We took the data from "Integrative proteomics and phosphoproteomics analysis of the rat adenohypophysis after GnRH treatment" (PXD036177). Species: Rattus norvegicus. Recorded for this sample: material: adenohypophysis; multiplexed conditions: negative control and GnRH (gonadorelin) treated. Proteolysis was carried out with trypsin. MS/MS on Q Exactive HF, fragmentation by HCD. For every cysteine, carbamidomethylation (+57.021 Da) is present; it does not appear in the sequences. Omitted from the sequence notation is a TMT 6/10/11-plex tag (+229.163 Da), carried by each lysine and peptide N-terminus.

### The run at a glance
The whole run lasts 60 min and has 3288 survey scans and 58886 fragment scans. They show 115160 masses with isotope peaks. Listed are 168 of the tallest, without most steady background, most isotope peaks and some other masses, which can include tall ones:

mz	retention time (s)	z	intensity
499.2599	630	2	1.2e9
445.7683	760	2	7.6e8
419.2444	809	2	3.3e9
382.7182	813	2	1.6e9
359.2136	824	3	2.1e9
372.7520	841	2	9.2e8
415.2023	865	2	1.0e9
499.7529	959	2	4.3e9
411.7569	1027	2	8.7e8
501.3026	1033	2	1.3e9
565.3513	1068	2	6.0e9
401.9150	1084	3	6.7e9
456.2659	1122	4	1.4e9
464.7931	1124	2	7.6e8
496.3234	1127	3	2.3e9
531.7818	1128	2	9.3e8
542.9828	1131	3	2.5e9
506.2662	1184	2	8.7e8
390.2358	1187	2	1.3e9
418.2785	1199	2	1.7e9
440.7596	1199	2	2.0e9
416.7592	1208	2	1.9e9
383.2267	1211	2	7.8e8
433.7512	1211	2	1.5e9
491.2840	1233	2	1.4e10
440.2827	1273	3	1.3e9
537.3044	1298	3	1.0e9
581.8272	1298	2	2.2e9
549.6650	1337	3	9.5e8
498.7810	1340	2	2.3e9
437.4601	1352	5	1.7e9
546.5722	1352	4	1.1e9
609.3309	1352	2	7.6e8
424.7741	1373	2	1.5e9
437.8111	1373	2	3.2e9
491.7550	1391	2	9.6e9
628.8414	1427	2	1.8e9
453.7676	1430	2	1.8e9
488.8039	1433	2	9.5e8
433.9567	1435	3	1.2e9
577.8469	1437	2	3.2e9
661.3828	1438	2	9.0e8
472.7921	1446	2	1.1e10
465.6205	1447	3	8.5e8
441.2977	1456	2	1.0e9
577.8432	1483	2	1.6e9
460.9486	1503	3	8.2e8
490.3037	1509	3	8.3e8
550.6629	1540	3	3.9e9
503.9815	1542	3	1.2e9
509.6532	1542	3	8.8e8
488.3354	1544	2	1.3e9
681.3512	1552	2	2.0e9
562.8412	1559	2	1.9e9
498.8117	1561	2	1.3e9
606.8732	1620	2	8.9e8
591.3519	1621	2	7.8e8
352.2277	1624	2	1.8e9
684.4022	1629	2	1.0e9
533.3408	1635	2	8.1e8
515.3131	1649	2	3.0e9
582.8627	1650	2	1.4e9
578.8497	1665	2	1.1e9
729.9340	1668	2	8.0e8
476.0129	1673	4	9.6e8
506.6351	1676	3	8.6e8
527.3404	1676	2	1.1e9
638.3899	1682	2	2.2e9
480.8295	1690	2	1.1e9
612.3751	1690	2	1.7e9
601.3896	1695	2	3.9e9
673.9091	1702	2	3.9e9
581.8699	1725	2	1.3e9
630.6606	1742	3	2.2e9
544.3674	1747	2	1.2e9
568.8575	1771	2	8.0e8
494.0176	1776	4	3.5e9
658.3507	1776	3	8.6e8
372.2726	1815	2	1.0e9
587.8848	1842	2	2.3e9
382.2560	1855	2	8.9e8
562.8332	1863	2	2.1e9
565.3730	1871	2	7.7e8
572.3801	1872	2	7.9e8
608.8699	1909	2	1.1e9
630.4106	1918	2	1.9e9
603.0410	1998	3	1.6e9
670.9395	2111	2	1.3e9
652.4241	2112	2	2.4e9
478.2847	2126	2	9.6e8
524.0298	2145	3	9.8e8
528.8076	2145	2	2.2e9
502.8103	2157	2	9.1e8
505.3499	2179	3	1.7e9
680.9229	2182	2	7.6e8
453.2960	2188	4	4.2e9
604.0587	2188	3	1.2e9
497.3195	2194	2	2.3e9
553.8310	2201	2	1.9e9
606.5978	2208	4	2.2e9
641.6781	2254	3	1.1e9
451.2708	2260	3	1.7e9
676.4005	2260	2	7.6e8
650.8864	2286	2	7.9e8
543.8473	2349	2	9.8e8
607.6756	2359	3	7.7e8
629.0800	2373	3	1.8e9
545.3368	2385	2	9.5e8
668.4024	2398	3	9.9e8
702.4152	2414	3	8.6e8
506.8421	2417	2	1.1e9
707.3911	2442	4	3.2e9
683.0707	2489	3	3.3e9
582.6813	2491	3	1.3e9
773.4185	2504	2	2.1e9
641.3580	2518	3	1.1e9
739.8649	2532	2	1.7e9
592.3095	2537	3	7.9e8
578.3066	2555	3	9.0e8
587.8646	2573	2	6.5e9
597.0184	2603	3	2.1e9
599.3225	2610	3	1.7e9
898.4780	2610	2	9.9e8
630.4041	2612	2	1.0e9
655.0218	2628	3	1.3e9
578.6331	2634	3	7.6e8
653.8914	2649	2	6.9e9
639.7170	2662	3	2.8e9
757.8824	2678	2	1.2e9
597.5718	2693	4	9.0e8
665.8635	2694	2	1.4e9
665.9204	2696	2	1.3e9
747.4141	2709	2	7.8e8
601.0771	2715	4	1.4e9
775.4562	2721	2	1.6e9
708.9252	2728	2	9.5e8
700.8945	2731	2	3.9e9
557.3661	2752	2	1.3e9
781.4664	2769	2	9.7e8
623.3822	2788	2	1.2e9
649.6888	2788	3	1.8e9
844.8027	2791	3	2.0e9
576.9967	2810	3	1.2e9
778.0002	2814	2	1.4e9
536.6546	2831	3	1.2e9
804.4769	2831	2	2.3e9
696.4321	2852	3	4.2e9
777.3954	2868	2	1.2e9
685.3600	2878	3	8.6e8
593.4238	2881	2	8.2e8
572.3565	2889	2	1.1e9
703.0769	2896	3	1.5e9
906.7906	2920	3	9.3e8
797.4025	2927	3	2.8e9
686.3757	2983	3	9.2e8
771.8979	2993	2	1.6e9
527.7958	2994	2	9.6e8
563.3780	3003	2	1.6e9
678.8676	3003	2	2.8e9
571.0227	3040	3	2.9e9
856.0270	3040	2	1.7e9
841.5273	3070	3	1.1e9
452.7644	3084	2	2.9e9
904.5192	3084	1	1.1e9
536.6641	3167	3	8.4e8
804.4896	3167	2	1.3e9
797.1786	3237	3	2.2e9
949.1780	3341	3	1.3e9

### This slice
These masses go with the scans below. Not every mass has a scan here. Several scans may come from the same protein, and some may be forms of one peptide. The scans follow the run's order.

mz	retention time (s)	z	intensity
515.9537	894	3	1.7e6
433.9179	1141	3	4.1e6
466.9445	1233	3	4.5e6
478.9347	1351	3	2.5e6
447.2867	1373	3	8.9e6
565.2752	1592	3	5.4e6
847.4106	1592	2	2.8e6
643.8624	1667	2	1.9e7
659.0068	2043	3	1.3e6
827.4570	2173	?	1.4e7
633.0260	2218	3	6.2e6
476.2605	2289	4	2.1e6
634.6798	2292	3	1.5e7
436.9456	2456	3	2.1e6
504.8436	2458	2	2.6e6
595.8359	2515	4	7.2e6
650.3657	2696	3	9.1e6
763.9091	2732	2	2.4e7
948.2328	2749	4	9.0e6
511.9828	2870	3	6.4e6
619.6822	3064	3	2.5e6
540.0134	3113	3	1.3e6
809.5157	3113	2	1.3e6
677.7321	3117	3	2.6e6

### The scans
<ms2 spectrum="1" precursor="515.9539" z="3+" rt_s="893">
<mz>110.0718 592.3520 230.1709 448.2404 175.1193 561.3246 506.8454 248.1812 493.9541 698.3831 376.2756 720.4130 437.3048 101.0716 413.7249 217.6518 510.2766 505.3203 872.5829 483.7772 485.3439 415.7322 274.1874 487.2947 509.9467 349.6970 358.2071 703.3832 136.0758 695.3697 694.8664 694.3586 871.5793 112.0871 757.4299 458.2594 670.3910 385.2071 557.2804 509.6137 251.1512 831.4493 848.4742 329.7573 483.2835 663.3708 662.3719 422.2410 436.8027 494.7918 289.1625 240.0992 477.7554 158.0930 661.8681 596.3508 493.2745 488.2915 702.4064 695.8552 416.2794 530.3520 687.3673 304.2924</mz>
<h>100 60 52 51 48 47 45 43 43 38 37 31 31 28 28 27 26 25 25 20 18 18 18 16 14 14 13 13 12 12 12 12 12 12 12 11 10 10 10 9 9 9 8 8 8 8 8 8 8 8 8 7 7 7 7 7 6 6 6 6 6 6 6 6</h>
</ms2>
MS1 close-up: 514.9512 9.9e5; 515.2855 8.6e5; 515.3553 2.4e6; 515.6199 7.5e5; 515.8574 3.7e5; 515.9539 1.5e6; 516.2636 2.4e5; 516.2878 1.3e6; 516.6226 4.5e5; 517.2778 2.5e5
Peak annotations: 376.28 y1 +K | 505.32 y2 +E | 592.35 y3 +S | 720.41 y4 +Q | 848.47 y5 +Q | 493.27 y6²⁺ +H | 448.24 b1 +W(diox) | 561.32 b2 +L | 698.38 b3 +H | 349.70 b3²⁺ | 413.72 b4²⁺ +Q | 477.76 b5²⁺ +Q | 488.29 y2-NH3 | 702.41 y4-H2O | 703.38 y4-NH3 | 831.45 y5-NH3 | 415.73 y5-H2O²⁺ | 670.39 a3 | 509.95 prec-H2O³⁺ | 510.28 prec-NH3³⁺ | 251.15 internal LH | 101.07 imm(Q) | 110.07 imm(H) | 230.17 cleaved tag
Rank 1: W(diox)LHQQSEK
Confidence: 90%
Other possibilities: none
From: UDP-glucose glycoprotein glucosyltransferase 2 (ENSRNOG00000063112, A0A8I6AAP2)

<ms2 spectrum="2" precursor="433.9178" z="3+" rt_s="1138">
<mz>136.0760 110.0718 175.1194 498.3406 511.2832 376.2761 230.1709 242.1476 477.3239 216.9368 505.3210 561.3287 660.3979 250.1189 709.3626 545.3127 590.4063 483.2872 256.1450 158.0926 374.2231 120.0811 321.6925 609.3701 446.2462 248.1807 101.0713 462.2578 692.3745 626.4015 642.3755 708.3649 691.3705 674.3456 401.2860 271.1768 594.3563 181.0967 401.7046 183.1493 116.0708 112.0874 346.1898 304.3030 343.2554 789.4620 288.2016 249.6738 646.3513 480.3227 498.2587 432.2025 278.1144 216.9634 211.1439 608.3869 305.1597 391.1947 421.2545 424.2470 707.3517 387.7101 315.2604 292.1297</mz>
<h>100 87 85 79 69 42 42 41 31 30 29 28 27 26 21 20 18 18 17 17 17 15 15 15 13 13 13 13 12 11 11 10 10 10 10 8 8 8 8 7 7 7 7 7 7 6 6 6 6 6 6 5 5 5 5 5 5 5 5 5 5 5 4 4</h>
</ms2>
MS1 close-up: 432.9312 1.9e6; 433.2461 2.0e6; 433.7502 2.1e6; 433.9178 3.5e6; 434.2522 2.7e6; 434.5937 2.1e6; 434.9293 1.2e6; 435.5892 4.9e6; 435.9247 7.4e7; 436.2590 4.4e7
Peak annotations: 175.12 y1 +R | 288.20 y2 +L | 401.29 y3 +I | 498.34 y4 +P | 249.67 y4²⁺ | 626.40 y5 +Q | 789.46 y6 +Y | 374.22 b2 +GS | 511.28 b3 +H | 256.15 b3²⁺ | 674.35 b4 +Y | 401.70 b5²⁺ +Q | 158.09 y1-NH3 | 271.18 y2-NH3 | 609.37 y5-NH3 | 498.26 b7-NH3²⁺ | 483.29 a3 | 646.35 a4 | 183.15 internal PI-CO | 211.14 internal PI | 292.13 internal YQ | 101.07 imm(Q) | 110.07 imm(H) | 112.09 imm(R-NH3) | 136.08 imm(Y) | 230.17 cleaved tag
Rank 1: GSHYQPILR
Confidence: 99%
Other possibilities: none
From: DNA (cytosine-5)-methyltransferase (Dnmt1, F1LQT9)

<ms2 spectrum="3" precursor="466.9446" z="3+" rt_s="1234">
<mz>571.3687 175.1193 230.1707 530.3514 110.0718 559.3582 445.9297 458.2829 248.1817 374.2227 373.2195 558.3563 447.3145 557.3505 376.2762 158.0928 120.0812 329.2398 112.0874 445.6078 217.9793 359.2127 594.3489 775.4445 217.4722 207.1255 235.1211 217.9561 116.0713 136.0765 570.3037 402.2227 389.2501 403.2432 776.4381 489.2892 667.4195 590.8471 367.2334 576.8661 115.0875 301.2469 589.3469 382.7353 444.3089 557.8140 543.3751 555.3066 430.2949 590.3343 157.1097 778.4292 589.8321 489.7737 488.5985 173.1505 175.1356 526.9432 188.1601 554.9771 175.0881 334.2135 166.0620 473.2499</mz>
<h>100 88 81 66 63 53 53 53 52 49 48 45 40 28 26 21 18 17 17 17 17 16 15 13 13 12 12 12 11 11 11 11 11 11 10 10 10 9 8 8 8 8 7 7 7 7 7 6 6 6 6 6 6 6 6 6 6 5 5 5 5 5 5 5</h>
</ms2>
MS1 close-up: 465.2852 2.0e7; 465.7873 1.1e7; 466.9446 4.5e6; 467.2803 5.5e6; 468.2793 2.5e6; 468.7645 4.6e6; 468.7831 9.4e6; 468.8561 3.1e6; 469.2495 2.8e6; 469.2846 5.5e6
Peak annotations: 376.28 y1 +K | 447.31 y2 +A | 594.35 y3 +M(ox) | 359.21 b1 +E | 458.28 b2 +V | 571.37 b3 +I | 403.24 b5²⁺ +PH | 530.35 y3-CH4SO | 543.38 a3 | 110.07 imm(H) | 230.17 cleaved tag
Rank 1: EVIPHM(ox)AK
Confidence: 99%
Other possibilities: none
From: UDP-glucose glycoprotein glucosyltransferase 2 (ENSRNOG00000063112, A0A8I6AAP2)

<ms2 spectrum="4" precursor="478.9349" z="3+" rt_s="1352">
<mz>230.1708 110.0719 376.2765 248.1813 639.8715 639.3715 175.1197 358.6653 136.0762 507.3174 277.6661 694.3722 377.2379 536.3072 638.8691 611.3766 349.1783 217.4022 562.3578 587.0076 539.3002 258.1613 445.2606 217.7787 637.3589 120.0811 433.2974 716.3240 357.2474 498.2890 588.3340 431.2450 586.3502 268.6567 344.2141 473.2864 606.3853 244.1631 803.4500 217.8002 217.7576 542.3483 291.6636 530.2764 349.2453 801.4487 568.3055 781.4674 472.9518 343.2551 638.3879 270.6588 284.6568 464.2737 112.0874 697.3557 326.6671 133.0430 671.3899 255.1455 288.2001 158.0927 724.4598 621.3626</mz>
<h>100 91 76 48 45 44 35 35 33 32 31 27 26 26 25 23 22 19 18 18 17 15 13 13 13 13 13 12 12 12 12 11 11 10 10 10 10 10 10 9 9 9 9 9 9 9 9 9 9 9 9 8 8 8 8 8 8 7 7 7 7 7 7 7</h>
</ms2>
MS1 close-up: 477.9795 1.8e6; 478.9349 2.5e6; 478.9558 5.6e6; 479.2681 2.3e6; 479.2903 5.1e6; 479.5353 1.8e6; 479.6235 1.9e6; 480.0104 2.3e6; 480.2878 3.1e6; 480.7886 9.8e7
Peak annotations: 376.28 y1 +K | 507.32 y2 +M | 606.39 y3 +V | 716.32 b4 | 358.67 b4²⁺ | 110.07 imm(H) | 230.17 cleaved tag
Rank 1: HM(ox)SDLVMK
Confidence: 95%
Other possibilities: none
From: UDP-glucose glycoprotein glucosyltransferase 2 (ENSRNOG00000063112, A0A8I6AAP2)

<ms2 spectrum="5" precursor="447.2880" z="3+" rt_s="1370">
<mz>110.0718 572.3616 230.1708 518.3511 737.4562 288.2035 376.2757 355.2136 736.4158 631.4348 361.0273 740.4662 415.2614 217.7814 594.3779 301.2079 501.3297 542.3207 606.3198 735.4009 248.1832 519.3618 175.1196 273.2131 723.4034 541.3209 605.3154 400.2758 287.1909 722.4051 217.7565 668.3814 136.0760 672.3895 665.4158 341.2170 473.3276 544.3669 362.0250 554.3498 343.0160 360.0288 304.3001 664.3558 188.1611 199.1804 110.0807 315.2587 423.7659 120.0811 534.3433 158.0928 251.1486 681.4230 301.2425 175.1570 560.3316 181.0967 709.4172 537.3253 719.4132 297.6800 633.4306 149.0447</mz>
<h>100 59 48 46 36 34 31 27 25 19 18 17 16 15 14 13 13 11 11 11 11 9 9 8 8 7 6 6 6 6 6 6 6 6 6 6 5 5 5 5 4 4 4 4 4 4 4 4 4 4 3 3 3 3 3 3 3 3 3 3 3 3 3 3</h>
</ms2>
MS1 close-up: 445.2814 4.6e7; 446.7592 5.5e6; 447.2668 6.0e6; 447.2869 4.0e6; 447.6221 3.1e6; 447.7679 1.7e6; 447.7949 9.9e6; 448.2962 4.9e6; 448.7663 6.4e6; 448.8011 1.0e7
Peak annotations: 376.28 y1 +K | 518.35 y3 +AA | 631.43 y4 +L | 301.21 b1 +A | 400.28 b2 +V | 572.36 b4 +TA | 709.42 b5 +H | 355.21 b5²⁺ | 554.35 b4-H2O | 273.21 a1 | 473.33 a3 | 544.37 a4 | 681.42 a5 | 251.15 internal HL | 110.07 imm(H) | 230.17 cleaved tag
Rank 1: AVTAHLAAK
Confidence: 99%
Other possibilities: none
From: UDP-glucose glycoprotein glucosyltransferase 2 (ENSRNOG00000063112, A0A8I6AAP2)

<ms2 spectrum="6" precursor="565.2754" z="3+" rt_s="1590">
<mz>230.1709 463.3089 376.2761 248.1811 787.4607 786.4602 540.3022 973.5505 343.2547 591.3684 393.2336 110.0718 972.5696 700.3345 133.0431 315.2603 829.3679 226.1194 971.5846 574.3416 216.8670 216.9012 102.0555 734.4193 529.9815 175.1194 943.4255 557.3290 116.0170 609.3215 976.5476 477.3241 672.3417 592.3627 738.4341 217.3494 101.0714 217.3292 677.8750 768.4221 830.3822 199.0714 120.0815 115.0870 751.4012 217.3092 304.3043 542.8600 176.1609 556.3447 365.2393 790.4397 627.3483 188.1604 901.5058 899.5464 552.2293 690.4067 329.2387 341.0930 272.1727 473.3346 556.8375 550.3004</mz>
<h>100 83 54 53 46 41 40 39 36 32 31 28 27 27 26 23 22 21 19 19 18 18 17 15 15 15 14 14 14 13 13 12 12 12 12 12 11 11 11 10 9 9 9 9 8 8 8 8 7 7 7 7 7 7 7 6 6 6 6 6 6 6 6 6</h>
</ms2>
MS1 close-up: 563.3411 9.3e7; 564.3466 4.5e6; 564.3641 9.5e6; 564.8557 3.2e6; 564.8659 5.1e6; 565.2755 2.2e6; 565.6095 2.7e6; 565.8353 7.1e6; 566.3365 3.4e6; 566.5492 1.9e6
Peak annotations: 376.28 y1 +K | 463.31 y2 +S | 591.37 y3 +Q | 751.40 y4 +C | 393.23 b1 +Y | 540.30 b2 +F | 700.33 b3 +C | 829.37 b4 +E | 943.43 b5 +N | 574.34 y3-NH3 | 365.24 a1 | 672.34 a3 | 101.07 imm(Q) | 102.06 imm(E) | 120.08 imm(F) | 133.04 imm(C(cam)) | 230.17 cleaved tag
Rank 1: YFCENCQSK
Confidence: 99%
Other possibilities: none
From: Ubiquitin carboxyl-terminal hydrolase 48 (Usp48, Q76LT8)

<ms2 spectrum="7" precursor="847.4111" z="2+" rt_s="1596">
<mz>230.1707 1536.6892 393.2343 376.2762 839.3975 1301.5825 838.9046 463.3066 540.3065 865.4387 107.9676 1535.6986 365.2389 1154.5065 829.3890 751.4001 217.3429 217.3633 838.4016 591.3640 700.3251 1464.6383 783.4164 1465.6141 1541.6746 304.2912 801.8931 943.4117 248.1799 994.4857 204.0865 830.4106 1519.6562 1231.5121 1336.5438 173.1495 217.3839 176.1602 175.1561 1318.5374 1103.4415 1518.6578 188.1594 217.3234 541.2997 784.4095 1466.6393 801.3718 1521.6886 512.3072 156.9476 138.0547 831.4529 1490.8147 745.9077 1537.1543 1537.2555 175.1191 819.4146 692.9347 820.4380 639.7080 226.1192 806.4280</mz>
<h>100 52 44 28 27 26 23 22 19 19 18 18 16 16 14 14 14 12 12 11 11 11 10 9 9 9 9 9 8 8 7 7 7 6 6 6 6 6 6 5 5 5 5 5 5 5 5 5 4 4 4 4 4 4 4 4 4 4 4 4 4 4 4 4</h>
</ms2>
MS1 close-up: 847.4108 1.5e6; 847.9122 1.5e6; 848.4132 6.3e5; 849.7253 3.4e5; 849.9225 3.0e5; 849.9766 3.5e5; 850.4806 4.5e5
Same neutral mass as scan 6, at another charge and at about the same time. Recurring here: scan 6's b1, b2, b3, b5, y1, y2, y3 and y4.
Peak annotations: 376.28 y1 +K | 463.31 y2 +S | 591.36 y3 +Q | 751.40 y4 +C | 865.44 y5 +N | 994.49 y6 +E | 1154.51 y7 +C | 1301.58 y8 +F | 393.23 b1 +Y | 540.31 b2 +F | 700.33 b3 +C | 829.39 b4 +E | 943.41 b5 +N | 1103.44 b6 +C | 1231.51 b7 +Q | 1318.54 b8 +S | 365.24 a1 | 512.31 a2 | 838.40 prec-H2O²⁺ | 838.90 prec-NH3²⁺ | 230.17 cleaved tag
Rank 1: YFCENCQSK
Confidence: 99%
Other possibilities: none
From: Ubiquitin carboxyl-terminal hydrolase 48 (Usp48, Q76LT8)

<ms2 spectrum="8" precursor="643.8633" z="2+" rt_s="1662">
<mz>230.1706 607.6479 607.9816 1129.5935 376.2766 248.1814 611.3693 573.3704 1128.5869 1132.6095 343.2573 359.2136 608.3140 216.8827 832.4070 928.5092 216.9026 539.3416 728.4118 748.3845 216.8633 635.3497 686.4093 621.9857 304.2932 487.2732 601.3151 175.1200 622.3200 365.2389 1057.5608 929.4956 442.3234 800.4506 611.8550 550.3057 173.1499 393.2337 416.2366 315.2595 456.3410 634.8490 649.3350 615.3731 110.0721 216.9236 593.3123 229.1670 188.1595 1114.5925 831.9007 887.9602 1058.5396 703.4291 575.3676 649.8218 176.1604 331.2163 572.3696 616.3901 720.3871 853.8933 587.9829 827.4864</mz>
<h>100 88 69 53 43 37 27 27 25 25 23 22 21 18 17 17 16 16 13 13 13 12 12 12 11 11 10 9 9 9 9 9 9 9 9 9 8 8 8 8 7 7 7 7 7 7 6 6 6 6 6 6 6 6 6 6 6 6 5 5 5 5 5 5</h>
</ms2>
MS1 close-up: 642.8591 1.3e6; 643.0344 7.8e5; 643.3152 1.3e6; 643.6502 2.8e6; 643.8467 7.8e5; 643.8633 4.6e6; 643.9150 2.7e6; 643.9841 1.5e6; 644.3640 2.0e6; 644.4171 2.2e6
Peak annotations: 376.28 y1 +K | 539.34 y2 +Y | 686.41 y3 +F | 800.45 y4 +N | 928.51 y6 +GA | 359.21 b1 +E | 416.24 b2 +G | 487.27 b3 +A | 601.32 b4 +N | 748.38 b5 +F | 331.22 a1 | 720.39 a5 | 635.35 prec-NH3²⁺ | 230.17 cleaved tag
Rank 1: EGANFYK
Confidence: 99%
Other possibilities: none
From: UDP-glucose glycoprotein glucosyltransferase 2 (ENSRNOG00000063112, A0A8I6AAP2)

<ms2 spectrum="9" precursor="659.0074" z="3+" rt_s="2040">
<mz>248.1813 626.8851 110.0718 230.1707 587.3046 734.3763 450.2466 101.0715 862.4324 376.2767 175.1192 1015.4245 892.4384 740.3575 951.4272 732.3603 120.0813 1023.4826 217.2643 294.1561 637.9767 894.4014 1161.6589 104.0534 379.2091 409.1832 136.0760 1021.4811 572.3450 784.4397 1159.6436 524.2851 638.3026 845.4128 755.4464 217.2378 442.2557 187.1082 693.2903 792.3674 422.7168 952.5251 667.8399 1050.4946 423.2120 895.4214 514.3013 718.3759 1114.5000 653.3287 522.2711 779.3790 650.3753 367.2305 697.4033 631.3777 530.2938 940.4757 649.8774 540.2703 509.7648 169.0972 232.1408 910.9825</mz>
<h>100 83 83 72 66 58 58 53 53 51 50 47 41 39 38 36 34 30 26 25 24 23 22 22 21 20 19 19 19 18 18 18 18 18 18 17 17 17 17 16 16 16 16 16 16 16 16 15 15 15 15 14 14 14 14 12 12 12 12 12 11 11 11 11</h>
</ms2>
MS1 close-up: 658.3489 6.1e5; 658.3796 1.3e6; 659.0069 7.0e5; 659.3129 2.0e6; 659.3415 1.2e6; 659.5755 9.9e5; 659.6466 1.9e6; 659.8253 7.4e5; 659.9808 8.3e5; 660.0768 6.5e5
Peak annotations: 376.28 y1 +K | 697.40 y4 +SSF | 784.44 y5 +S | 952.53 y7 +PA | 734.38 b5 | 892.44 b7 +SA | 1023.48 b8 +M | 653.33 prec-NH3³⁺ | 101.07 imm(Q) | 104.05 imm(M) | 120.08 imm(F) | 230.17 cleaved tag
Rank 1: MQSTGSAMPASSSFK
Confidence: 90%
Other possibilities: none
From: Centrosomal protein 170 (Cep170, A0A0G2K315)
Probable co-eluting peptide: M(ox)YSTDDGVQFHAFGR (3+, m/z 659.31): 175.12 y1 | 232.14 y2 | 379.21 y3 | 450.25 y4 | 540.27 b2 | 587.30 y5 | 862.43 y7 | 1015.42 b7

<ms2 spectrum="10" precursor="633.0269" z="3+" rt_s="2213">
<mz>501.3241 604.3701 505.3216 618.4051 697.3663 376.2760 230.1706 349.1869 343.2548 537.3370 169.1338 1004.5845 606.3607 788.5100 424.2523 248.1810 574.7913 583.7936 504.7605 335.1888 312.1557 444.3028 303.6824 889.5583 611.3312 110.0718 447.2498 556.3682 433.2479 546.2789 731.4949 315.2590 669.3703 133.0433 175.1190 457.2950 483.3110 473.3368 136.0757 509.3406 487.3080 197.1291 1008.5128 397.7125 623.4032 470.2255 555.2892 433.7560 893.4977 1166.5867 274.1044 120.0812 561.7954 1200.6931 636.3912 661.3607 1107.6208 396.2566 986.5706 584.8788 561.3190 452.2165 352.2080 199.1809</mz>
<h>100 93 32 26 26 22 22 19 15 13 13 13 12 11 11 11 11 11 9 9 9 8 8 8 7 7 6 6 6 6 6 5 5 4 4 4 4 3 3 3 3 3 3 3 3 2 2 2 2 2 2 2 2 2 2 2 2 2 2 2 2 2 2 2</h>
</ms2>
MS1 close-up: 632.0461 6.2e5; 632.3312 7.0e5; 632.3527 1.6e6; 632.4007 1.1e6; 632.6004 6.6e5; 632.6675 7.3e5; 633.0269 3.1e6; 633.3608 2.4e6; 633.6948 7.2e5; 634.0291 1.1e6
Peak annotations: 376.28 y1 +K | 505.32 y2 +E | 618.41 y3 +I | 731.49 y4 +L | 788.51 y5 +G | 889.56 y6 +T | 1004.58 y7 +D | 1200.69 y9 +PV | 424.25 b2 +GH | 537.34 b3 +L | 697.37 b4 +C | 349.19 b4²⁺ | 397.71 b5²⁺ +P | 893.50 b6 +V | 447.25 b6²⁺ | 1008.51 b7 +D | 504.76 b7²⁺ | 555.29 b8²⁺ +T | 1166.59 b9 +G | 583.79 b9²⁺ | 487.31 y2-H2O | 986.57 y7-H2O | 546.28 b8-H2O²⁺ | 574.79 b9-H2O²⁺ | 396.26 a2 | 509.34 a3 | 669.37 a4 | 169.13 internal PV-CO | 197.13 internal PV | 274.10 internal DTG | 312.16 internal PVD | 470.23 internal PVDTG | 110.07 imm(H) | 133.04 imm(C(cam)) | 230.17 cleaved tag
Rank 1: GHLCPVDTGLIEK
Confidence: 99%
Other possibilities: none
From: DNA (cytosine-5)-methyltransferase (Dnmt1, F1LQT9)

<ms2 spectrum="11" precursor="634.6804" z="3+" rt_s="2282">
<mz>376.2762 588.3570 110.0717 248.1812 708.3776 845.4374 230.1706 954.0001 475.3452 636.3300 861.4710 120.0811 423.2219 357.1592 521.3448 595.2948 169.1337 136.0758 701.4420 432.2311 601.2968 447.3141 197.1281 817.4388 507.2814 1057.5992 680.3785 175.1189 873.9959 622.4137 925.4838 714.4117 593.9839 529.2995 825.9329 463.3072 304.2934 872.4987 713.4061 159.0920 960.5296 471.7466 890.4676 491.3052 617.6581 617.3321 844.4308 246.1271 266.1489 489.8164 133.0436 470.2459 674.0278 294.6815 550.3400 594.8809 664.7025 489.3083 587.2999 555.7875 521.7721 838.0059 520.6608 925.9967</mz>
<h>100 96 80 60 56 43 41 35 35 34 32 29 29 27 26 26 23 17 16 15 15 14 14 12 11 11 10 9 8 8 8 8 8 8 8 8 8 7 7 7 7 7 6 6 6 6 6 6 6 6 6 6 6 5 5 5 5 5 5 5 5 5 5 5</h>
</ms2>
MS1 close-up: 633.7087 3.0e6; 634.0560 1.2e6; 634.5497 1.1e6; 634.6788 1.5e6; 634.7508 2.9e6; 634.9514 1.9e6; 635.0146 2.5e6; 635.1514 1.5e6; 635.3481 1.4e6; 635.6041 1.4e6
Peak annotations: 376.28 y1 +K | 491.31 y2 +D | 588.36 y3 +P | 294.68 y3²⁺ | 701.44 y4 +L | 861.47 y5 +C | 960.53 y6 +V | 1057.60 y7 +P | 529.30 y7²⁺ | 432.23 b2 +SD | 595.29 b3 +Y | 708.38 b4 +I | 845.44 b5 +H | 423.22 b5²⁺ | 471.75 b6²⁺ +P | 601.30 b8²⁺ +VC | 680.38 a4 | 817.44 a5 | 169.13 internal PV-CO | 197.13 internal PV | 357.16 internal PVC | 470.25 internal PVCL | 110.07 imm(H) | 133.04 imm(C(cam)) | 136.08 imm(Y) | 230.17 cleaved tag
Rank 1: SDYIHPVCLPDK
Confidence: 99%
Other possibilities: none
From: Prothrombin (F2, P18292)

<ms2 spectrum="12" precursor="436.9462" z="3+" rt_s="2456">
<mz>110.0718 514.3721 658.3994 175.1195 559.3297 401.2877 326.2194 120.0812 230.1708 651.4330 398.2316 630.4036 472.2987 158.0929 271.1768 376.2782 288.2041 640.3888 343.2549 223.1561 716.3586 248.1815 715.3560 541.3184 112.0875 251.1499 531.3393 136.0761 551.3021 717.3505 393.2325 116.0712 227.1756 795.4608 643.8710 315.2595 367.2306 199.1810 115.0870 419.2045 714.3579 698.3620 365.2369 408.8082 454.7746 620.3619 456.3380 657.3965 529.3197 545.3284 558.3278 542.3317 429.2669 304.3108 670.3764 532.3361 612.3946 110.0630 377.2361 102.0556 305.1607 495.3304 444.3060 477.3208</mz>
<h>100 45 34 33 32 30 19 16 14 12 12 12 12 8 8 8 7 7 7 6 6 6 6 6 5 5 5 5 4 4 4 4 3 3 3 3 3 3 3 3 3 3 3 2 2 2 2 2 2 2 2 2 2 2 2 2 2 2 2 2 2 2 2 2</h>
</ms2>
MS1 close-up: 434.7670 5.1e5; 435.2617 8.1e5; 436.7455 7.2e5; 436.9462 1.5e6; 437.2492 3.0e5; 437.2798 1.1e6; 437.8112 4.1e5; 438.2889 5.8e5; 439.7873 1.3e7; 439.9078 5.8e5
Peak annotations: 175.12 y1 +R | 288.20 y2 +L | 401.29 y3 +I | 514.37 y4 +I | 651.43 y5 +H | 326.22 y5²⁺ | 343.25 b1 +L | 472.30 b2 +E | 559.33 b3 +S | 658.40 b4 +V | 795.46 b5 +H | 398.23 b5²⁺ | 454.77 b6²⁺ +I | 158.09 y1-NH3 | 271.18 y2-NH3 | 541.32 b3-H2O | 640.39 b4-H2O | 315.26 a1 | 444.31 a2 | 531.34 a3 | 630.40 a4 | 199.18 internal II-CO | 223.16 internal HI-CO | 227.18 internal II | 251.15 internal HI | 477.32 internal HIIL | 102.06 imm(E) | 110.07 imm(H) | 112.09 imm(R-NH3) | 230.17 cleaved tag
Rank 1: LESVHIILR
Confidence: 99%
Other possibilities: none
From: Exportin 7 (Xpo7, F1LQM9)

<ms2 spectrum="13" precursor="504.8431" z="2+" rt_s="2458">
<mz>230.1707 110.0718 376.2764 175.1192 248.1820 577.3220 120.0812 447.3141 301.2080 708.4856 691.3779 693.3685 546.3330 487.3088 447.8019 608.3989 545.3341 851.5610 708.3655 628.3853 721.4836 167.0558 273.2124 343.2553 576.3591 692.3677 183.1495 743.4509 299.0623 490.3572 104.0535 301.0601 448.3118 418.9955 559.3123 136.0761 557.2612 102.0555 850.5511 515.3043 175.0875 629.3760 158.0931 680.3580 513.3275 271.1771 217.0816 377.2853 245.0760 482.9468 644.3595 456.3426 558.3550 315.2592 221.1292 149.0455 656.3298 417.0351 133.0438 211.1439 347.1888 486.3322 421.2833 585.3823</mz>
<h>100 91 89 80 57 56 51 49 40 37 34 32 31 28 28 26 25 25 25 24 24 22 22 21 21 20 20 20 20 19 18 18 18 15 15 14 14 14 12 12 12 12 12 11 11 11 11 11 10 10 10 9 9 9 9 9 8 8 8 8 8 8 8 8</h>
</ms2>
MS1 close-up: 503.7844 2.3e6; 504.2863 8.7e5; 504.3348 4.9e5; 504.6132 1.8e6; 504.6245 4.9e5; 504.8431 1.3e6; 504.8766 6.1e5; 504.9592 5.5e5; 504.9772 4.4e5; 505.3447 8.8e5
Peak annotations: 175.12 y1 +R | 708.49 y6 | 301.21 b1 +A | 608.40 b4 +PPL | 721.48 b5 +L | 158.09 y1-NH3 | 271.18 y2-NH3 | 273.21 a1 | 230.17 cleaved tag
Rank 1: APPLLLR
Confidence: 55%
Other possibilities: none
From: Doublesex- and mab-3-related transcription factor A2 (Dmrta2, A0A8I6ANN9), if the peptide is right

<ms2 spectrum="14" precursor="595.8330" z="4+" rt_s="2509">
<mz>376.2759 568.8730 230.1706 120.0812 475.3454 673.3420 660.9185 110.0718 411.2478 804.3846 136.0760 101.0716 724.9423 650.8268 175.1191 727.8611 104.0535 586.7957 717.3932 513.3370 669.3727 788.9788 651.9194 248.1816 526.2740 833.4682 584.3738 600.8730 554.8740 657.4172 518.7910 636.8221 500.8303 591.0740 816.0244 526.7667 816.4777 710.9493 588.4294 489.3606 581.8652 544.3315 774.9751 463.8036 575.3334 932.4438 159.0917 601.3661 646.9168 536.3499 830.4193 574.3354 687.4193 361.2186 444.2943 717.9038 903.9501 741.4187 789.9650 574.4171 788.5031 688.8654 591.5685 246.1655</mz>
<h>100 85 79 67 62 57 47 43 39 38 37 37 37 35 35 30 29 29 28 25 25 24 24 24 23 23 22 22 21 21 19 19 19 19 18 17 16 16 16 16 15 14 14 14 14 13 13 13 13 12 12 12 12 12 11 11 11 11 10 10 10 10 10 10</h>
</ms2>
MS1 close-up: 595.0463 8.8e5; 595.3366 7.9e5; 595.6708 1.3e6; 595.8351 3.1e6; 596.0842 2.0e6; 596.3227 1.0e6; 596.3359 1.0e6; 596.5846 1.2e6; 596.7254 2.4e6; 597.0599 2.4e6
Peak annotations: 175.12 y1 +R | 411.25 y3 +HV | 526.27 y4 +D | 673.34 y5 +F | 804.38 y6 +M | 932.44 y7 +Q | 727.86 y12²⁺ | 544.33 b4 | 657.42 b5 +L | 463.80 b7²⁺ +IR | 568.87 b9²⁺ +PL | 660.92 b11²⁺ +PS | 724.94 b12²⁺ +Q | 788.98 b13²⁺ +Q | 651.92 b11-H2O²⁺ | 101.07 imm(Q) | 104.05 imm(M) | 110.07 imm(H) | 120.08 imm(F) | 230.17 cleaved tag
Rank 1: VSGALIRPLPSQQMFDHVR
Confidence: 99%
Other possibilities: none
From: Protein disulfide-isomerase TMX3 (Tmx3, M0R402)

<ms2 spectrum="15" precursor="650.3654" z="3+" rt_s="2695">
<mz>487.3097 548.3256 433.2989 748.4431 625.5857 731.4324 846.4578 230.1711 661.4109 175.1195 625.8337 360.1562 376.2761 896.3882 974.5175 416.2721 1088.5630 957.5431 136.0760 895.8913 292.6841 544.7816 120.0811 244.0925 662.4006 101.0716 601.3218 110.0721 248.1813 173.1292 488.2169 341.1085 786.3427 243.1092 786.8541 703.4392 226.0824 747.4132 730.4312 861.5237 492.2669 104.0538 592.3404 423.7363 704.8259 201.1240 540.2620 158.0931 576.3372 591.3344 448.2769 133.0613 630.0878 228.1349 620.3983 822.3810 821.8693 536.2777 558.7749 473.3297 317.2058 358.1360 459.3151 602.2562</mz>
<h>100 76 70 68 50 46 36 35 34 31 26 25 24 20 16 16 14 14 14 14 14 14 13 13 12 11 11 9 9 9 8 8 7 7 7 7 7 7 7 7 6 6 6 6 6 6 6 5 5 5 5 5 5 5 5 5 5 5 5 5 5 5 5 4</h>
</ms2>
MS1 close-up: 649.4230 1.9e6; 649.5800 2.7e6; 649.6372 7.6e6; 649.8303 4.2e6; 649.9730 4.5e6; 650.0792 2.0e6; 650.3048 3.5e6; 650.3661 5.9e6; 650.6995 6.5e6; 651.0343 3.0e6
Peak annotations: 376.28 y1 +K | 433.30 y2 +G | 548.33 y3 +D | 661.41 y4 +I | 748.44 y5 +S | 861.52 y6 +L | 317.21 b1 +S | 416.27 b2 +V | 487.31 b3 +A | 731.43 b5 +PF | 846.46 b6 +D | 974.52 b7 +Q | 1088.56 b8 +N | 730.43 y5-H2O | 601.32 y9-NH3²⁺ | 459.32 a3 | 703.44 a5 | 173.13 internal LS-CO | 201.12 internal LS | 228.13 internal NL | 243.11 internal QN | 244.09 internal DQ | 358.14 internal DQN | 360.16 internal PFD | 488.22 internal PFDQ | 602.26 internal PFDQN | 101.07 imm(Q) | 120.08 imm(F) | 230.17 cleaved tag
Rank 1: SVAPFDQNLSIDGK
Confidence: 99%
Other possibilities: none
From: Ubiquitin carboxyl-terminal hydrolase 48 (Usp48, Q76LT8)

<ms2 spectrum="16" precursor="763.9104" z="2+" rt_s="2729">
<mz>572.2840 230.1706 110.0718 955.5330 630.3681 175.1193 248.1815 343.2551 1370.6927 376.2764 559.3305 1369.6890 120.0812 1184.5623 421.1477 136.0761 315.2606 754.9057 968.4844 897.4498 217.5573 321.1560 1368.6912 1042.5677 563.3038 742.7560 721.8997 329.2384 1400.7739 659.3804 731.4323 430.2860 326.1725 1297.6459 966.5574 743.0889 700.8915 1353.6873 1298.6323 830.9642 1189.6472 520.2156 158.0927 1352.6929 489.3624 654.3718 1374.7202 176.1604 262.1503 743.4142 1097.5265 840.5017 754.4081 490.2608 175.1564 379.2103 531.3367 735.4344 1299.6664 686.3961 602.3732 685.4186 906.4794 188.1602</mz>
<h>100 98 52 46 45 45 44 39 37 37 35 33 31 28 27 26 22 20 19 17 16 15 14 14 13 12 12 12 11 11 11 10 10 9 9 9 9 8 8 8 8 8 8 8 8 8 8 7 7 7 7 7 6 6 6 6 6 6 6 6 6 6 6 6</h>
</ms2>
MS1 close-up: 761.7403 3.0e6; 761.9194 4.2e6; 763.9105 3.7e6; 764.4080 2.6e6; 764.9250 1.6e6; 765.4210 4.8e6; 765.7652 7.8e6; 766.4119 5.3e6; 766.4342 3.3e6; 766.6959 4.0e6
Peak annotations: 175.12 y1 +R | 572.28 y4 +SFY | 897.45 y7 +PLD | 968.48 y8 +A | 1097.53 y9 +E | 1184.56 y10 +S | 343.26 b1 +L | 430.29 b2 +S | 559.33 b3 +E | 630.37 b4 +A | 840.50 b6 +PL | 955.53 b7 +D | 1042.57 b8 +S | 1352.69 b10 +FY | 158.09 y1-NH3 | 321.16 y2-NH3 | 315.26 a1 | 531.34 a3 | 602.37 a4 | 754.91 prec-H2O²⁺ | 326.17 internal PLD | 120.08 imm(F) | 136.08 imm(Y) | 230.17 cleaved tag | 1353.69 b10 M+1
Rank 1: LSEAPLDSFYR
Confidence: 99%
Other possibilities: none
From: UDP-glucose glycoprotein glucosyltransferase 2 (ENSRNOG00000063112, A0A8I6AAP2)

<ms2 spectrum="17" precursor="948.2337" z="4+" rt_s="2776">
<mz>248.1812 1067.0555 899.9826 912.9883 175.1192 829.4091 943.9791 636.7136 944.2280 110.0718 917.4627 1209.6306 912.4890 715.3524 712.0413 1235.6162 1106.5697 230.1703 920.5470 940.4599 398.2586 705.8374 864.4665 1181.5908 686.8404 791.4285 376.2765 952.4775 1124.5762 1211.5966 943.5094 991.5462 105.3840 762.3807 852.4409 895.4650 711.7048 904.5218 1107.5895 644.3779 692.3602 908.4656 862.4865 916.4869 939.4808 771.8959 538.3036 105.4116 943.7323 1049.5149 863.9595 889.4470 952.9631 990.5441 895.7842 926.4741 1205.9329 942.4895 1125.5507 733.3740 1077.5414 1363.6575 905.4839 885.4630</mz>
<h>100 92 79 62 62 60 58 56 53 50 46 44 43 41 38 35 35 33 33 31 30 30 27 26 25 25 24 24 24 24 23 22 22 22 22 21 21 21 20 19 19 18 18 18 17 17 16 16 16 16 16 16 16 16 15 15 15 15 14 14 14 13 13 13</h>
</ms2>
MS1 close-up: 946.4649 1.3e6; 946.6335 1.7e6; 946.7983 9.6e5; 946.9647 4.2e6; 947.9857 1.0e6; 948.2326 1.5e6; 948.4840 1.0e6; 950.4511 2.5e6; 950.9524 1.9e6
Peak annotations: 376.28 y1 +K | 863.96 y14²⁺ | 912.49 y15²⁺ +P | 862.49 b6 | 990.54 b7 +Q | 110.07 imm(H) | 230.17 cleaved tag | 864.47 y14²⁺ M+1 | 912.99 y15²⁺ M+1 | 991.55 b7 M+1
Rank 1: AYSPTIQMSQQ(deam)VAAEEPPPDGCAAFVVVHTK at M+2
Confidence: 20%
Other possibilities: AYSPTIQMSQ(deam)QVAAEEPPPDGCAAFVVVHTK at M+2 [20%]
From: UDP-glucose glycoprotein glucosyltransferase 2 (ENSRNOG00000063112, A0A8I6AAP2), if the peptide is right

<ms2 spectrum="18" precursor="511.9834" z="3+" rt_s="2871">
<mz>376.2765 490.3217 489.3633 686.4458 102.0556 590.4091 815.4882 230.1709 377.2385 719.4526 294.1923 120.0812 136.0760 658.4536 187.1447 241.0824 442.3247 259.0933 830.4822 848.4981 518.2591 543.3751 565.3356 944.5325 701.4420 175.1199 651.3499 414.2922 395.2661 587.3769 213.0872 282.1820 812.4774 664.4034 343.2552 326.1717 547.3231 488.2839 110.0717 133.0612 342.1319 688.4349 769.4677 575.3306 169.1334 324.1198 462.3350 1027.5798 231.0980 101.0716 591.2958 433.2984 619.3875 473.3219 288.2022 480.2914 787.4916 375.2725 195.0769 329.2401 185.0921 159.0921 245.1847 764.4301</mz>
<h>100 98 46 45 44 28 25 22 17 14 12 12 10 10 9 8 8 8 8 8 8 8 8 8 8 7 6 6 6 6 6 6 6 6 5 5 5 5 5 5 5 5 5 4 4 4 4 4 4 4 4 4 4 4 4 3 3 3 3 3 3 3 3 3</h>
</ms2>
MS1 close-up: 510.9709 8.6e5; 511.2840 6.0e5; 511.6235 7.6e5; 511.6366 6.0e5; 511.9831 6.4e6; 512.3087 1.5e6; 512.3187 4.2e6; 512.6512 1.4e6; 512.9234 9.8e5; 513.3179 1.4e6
Peak annotations: 376.28 y1 +K | 489.36 y2 +L | 245.18 y2²⁺ | 590.41 y3 +T | 719.45 y4 +E | 343.26 b1 +L | 815.49 b5 | 944.53 b6 +E | 701.44 y4-H2O | 1027.58 b7-H2O | 543.38 a3 | 787.49 a5 | 102.06 imm(E) | 230.17 cleaved tag
Rank 1: LLDMIETLK
Confidence: 95%
Other possibilities: none
From: Phosphatidylcholine:ceramide cholinephosphotransferase 1 (Sgms1, Q7TSX5)
Probable co-eluting peptide: VLTPELYAELR (3+, m/z 511.64): 175.12 y1 | 288.20 y2 | 442.32 b2 | 488.28 y4 | 651.35 y5 | 764.43 y6 | 769.47 b5

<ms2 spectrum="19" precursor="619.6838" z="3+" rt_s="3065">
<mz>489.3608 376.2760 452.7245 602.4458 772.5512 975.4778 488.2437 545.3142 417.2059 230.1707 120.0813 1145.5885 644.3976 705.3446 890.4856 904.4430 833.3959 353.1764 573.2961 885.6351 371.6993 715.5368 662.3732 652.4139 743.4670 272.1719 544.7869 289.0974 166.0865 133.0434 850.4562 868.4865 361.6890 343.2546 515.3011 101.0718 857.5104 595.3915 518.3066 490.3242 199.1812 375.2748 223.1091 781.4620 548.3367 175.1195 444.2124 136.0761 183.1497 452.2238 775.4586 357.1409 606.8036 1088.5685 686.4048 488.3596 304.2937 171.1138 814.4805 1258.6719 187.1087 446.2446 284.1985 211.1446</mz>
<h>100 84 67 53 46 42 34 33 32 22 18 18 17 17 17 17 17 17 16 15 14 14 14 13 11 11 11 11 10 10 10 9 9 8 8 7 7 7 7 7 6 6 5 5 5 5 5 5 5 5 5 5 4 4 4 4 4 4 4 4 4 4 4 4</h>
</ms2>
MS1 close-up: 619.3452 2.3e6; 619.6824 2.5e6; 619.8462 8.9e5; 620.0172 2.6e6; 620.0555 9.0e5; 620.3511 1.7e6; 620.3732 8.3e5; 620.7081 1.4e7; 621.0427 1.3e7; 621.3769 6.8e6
Peak annotations: 175.12 y1 +R | 272.17 y2 +P | 595.39 y5 +PLI | 652.41 y6 +G | 781.46 y7 +E | 868.49 y8 +S | 343.25 b1 +I | 515.30 b3 +GD | 662.37 b4 +F | 775.46 b5 +I | 890.49 b6 +D | 120.08 imm(F) | 230.17 cleaved tag
Rank 1: IGDFIDVSEGPLIPR
Confidence: 90%
Other possibilities: none
From: Mitochondrial ribosomal protein L39 (Mrpl39, A0A8I6A9P7)

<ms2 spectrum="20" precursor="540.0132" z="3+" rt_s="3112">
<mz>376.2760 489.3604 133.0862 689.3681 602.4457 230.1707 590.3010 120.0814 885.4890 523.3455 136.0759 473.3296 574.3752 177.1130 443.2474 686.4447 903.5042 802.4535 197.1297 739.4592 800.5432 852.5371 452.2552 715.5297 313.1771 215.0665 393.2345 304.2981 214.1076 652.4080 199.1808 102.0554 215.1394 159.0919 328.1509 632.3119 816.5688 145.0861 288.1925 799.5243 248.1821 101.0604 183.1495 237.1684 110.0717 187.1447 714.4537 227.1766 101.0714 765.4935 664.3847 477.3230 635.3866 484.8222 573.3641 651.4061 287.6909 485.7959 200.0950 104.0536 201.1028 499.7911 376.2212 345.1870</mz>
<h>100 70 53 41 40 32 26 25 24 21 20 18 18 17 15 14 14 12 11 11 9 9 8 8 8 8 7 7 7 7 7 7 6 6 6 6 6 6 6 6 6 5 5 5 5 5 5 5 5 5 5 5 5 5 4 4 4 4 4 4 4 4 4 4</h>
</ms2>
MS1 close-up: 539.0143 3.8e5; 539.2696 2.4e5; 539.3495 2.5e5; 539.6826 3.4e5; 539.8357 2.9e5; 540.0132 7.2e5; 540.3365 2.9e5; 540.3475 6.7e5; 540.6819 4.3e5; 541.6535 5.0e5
Peak annotations: 376.28 y1 +K | 489.36 y2 +L | 602.45 y3 +L | 715.53 y4 +L | 590.30 b4 | 689.37 b5 +V | 802.45 b6 +L | 903.50 b7 +T | 443.25 b3-H2O | 885.49 b7-H2O | 187.14 internal LT-CO | 197.13 internal LT-H2O | 199.18 internal LL-CO | 215.14 internal LT | 227.18 internal LL | 102.06 imm(E) | 230.17 cleaved tag
Rank 1: SGSEVLTLLLK
Confidence: 99%
Other possibilities: none
From: Telomere-associated protein RIF1 (Rif1, A0A8I6AHX2)

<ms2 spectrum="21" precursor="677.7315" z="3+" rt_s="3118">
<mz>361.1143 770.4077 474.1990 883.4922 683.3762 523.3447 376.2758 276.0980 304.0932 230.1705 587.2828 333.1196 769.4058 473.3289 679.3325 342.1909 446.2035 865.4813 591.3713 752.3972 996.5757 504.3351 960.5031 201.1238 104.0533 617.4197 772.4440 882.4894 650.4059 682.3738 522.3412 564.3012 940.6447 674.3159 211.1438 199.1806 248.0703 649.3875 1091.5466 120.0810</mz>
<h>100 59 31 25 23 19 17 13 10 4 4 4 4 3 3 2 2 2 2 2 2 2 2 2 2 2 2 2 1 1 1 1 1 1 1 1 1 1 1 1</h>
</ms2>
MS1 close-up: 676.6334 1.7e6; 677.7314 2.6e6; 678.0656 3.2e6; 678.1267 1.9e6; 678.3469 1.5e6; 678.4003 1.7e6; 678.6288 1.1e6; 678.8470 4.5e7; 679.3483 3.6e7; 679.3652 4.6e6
Peak annotations: 376.28 y1 +K | 504.34 y2 +Q | 617.42 y3 +L | 940.64 y6 +PLL | 772.44 b6 | 960.50 b8 +MG | 1091.55 b9 +M | 104.05 imm(M) | 230.17 cleaved tag
Rank 1: GATALEMGMPLLLQK
Confidence: 90%
Other possibilities: none
From: Telomere-associated protein RIF1 (Rif1, A0A8I6AHX2)

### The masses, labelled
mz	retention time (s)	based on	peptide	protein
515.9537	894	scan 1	W(diox)LHQQSEK	UDP-glucose glycoprotein glucosyltransferase 2 (A0A8I6AAP2)
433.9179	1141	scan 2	GSHYQPILR	Dnmt1
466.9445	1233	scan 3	EVIPHM(ox)AK	UDP-glucose glycoprotein glucosyltransferase 2 (A0A8I6AAP2)
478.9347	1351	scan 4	HM(ox)SDLVMK	UDP-glucose glycoprotein glucosyltransferase 2 (A0A8I6AAP2)
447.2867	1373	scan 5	AVTAHLAAK	UDP-glucose glycoprotein glucosyltransferase 2 (A0A8I6AAP2)
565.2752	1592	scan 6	YFCENCQSK	Usp48
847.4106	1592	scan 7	YFCENCQSK	Usp48
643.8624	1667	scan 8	EGANFYK	UDP-glucose glycoprotein glucosyltransferase 2 (A0A8I6AAP2)
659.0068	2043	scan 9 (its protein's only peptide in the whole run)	MQSTGSAMPASSSFK	Cep170 (rests on one peptide)
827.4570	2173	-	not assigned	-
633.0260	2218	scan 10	GHLCPVDTGLIEK	Dnmt1
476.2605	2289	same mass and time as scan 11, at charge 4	SDYIHPVCLPDK	F2
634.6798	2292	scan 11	SDYIHPVCLPDK	F2
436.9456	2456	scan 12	LESVHIILR	Xpo7
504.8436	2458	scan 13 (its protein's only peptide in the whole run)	APPLLLR (uncertain)	Dmrta2, if the peptide is right (rests on one peptide)
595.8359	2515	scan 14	VSGALIRPLPSQQMFDHVR	Tmx3
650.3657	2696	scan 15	SVAPFDQNLSIDGK	Usp48
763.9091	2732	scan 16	LSEAPLDSFYR	UDP-glucose glycoprotein glucosyltransferase 2 (A0A8I6AAP2)
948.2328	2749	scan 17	AYSPTIQMSQQ(deam)VAAEEPPPDGCAAFVVVHTK at M+2 (only a guess)	UDP-glucose glycoprotein glucosyltransferase 2 (A0A8I6AAP2), if the peptide is right
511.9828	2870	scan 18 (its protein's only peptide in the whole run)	LLDMIETLK	Sgms1 (rests on one peptide)
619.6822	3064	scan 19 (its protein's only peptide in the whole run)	IGDFIDVSEGPLIPR	Mrpl39 (rests on one peptide)
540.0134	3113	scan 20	SGSEVLTLLLK	Rif1
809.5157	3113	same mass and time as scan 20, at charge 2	SGSEVLTLLLK	Rif1
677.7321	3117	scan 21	GATALEMGMPLLLQK	Rif1

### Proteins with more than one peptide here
- Scans 1, 3, 4, 5, 8 and 16: 6 peptides of UDP-glucose glycoprotein glucosyltransferase 2 (ENSRNOG00000063112, A0A8I6AAP2). These scans cover residues 34-42, 612-618, 926-933, 1012-1022, 1281-1288 and 1304-1311 of its 1519 residues. Scan 17 may belong here too.
- Scans 2 and 10: 2 peptides of DNA (cytosine-5)-methyltransferase (Dnmt1, F1LQT9). These scans cover residues 476-488 and 1459-1467 of its 1674 residues.
- Scans 6, 7 and 15: 2 peptides of Ubiquitin carboxyl-terminal hydrolase 48 (Usp48, Q76LT8). These scans cover residues 268-276 and 968-981 of its 1036 residues.
- Scans 20 and 21: 2 peptides of Telomere-associated protein RIF1 (Rif1, A0A8I6AHX2). These scans cover residues 209-223 and 522-532 of its 2430 residues.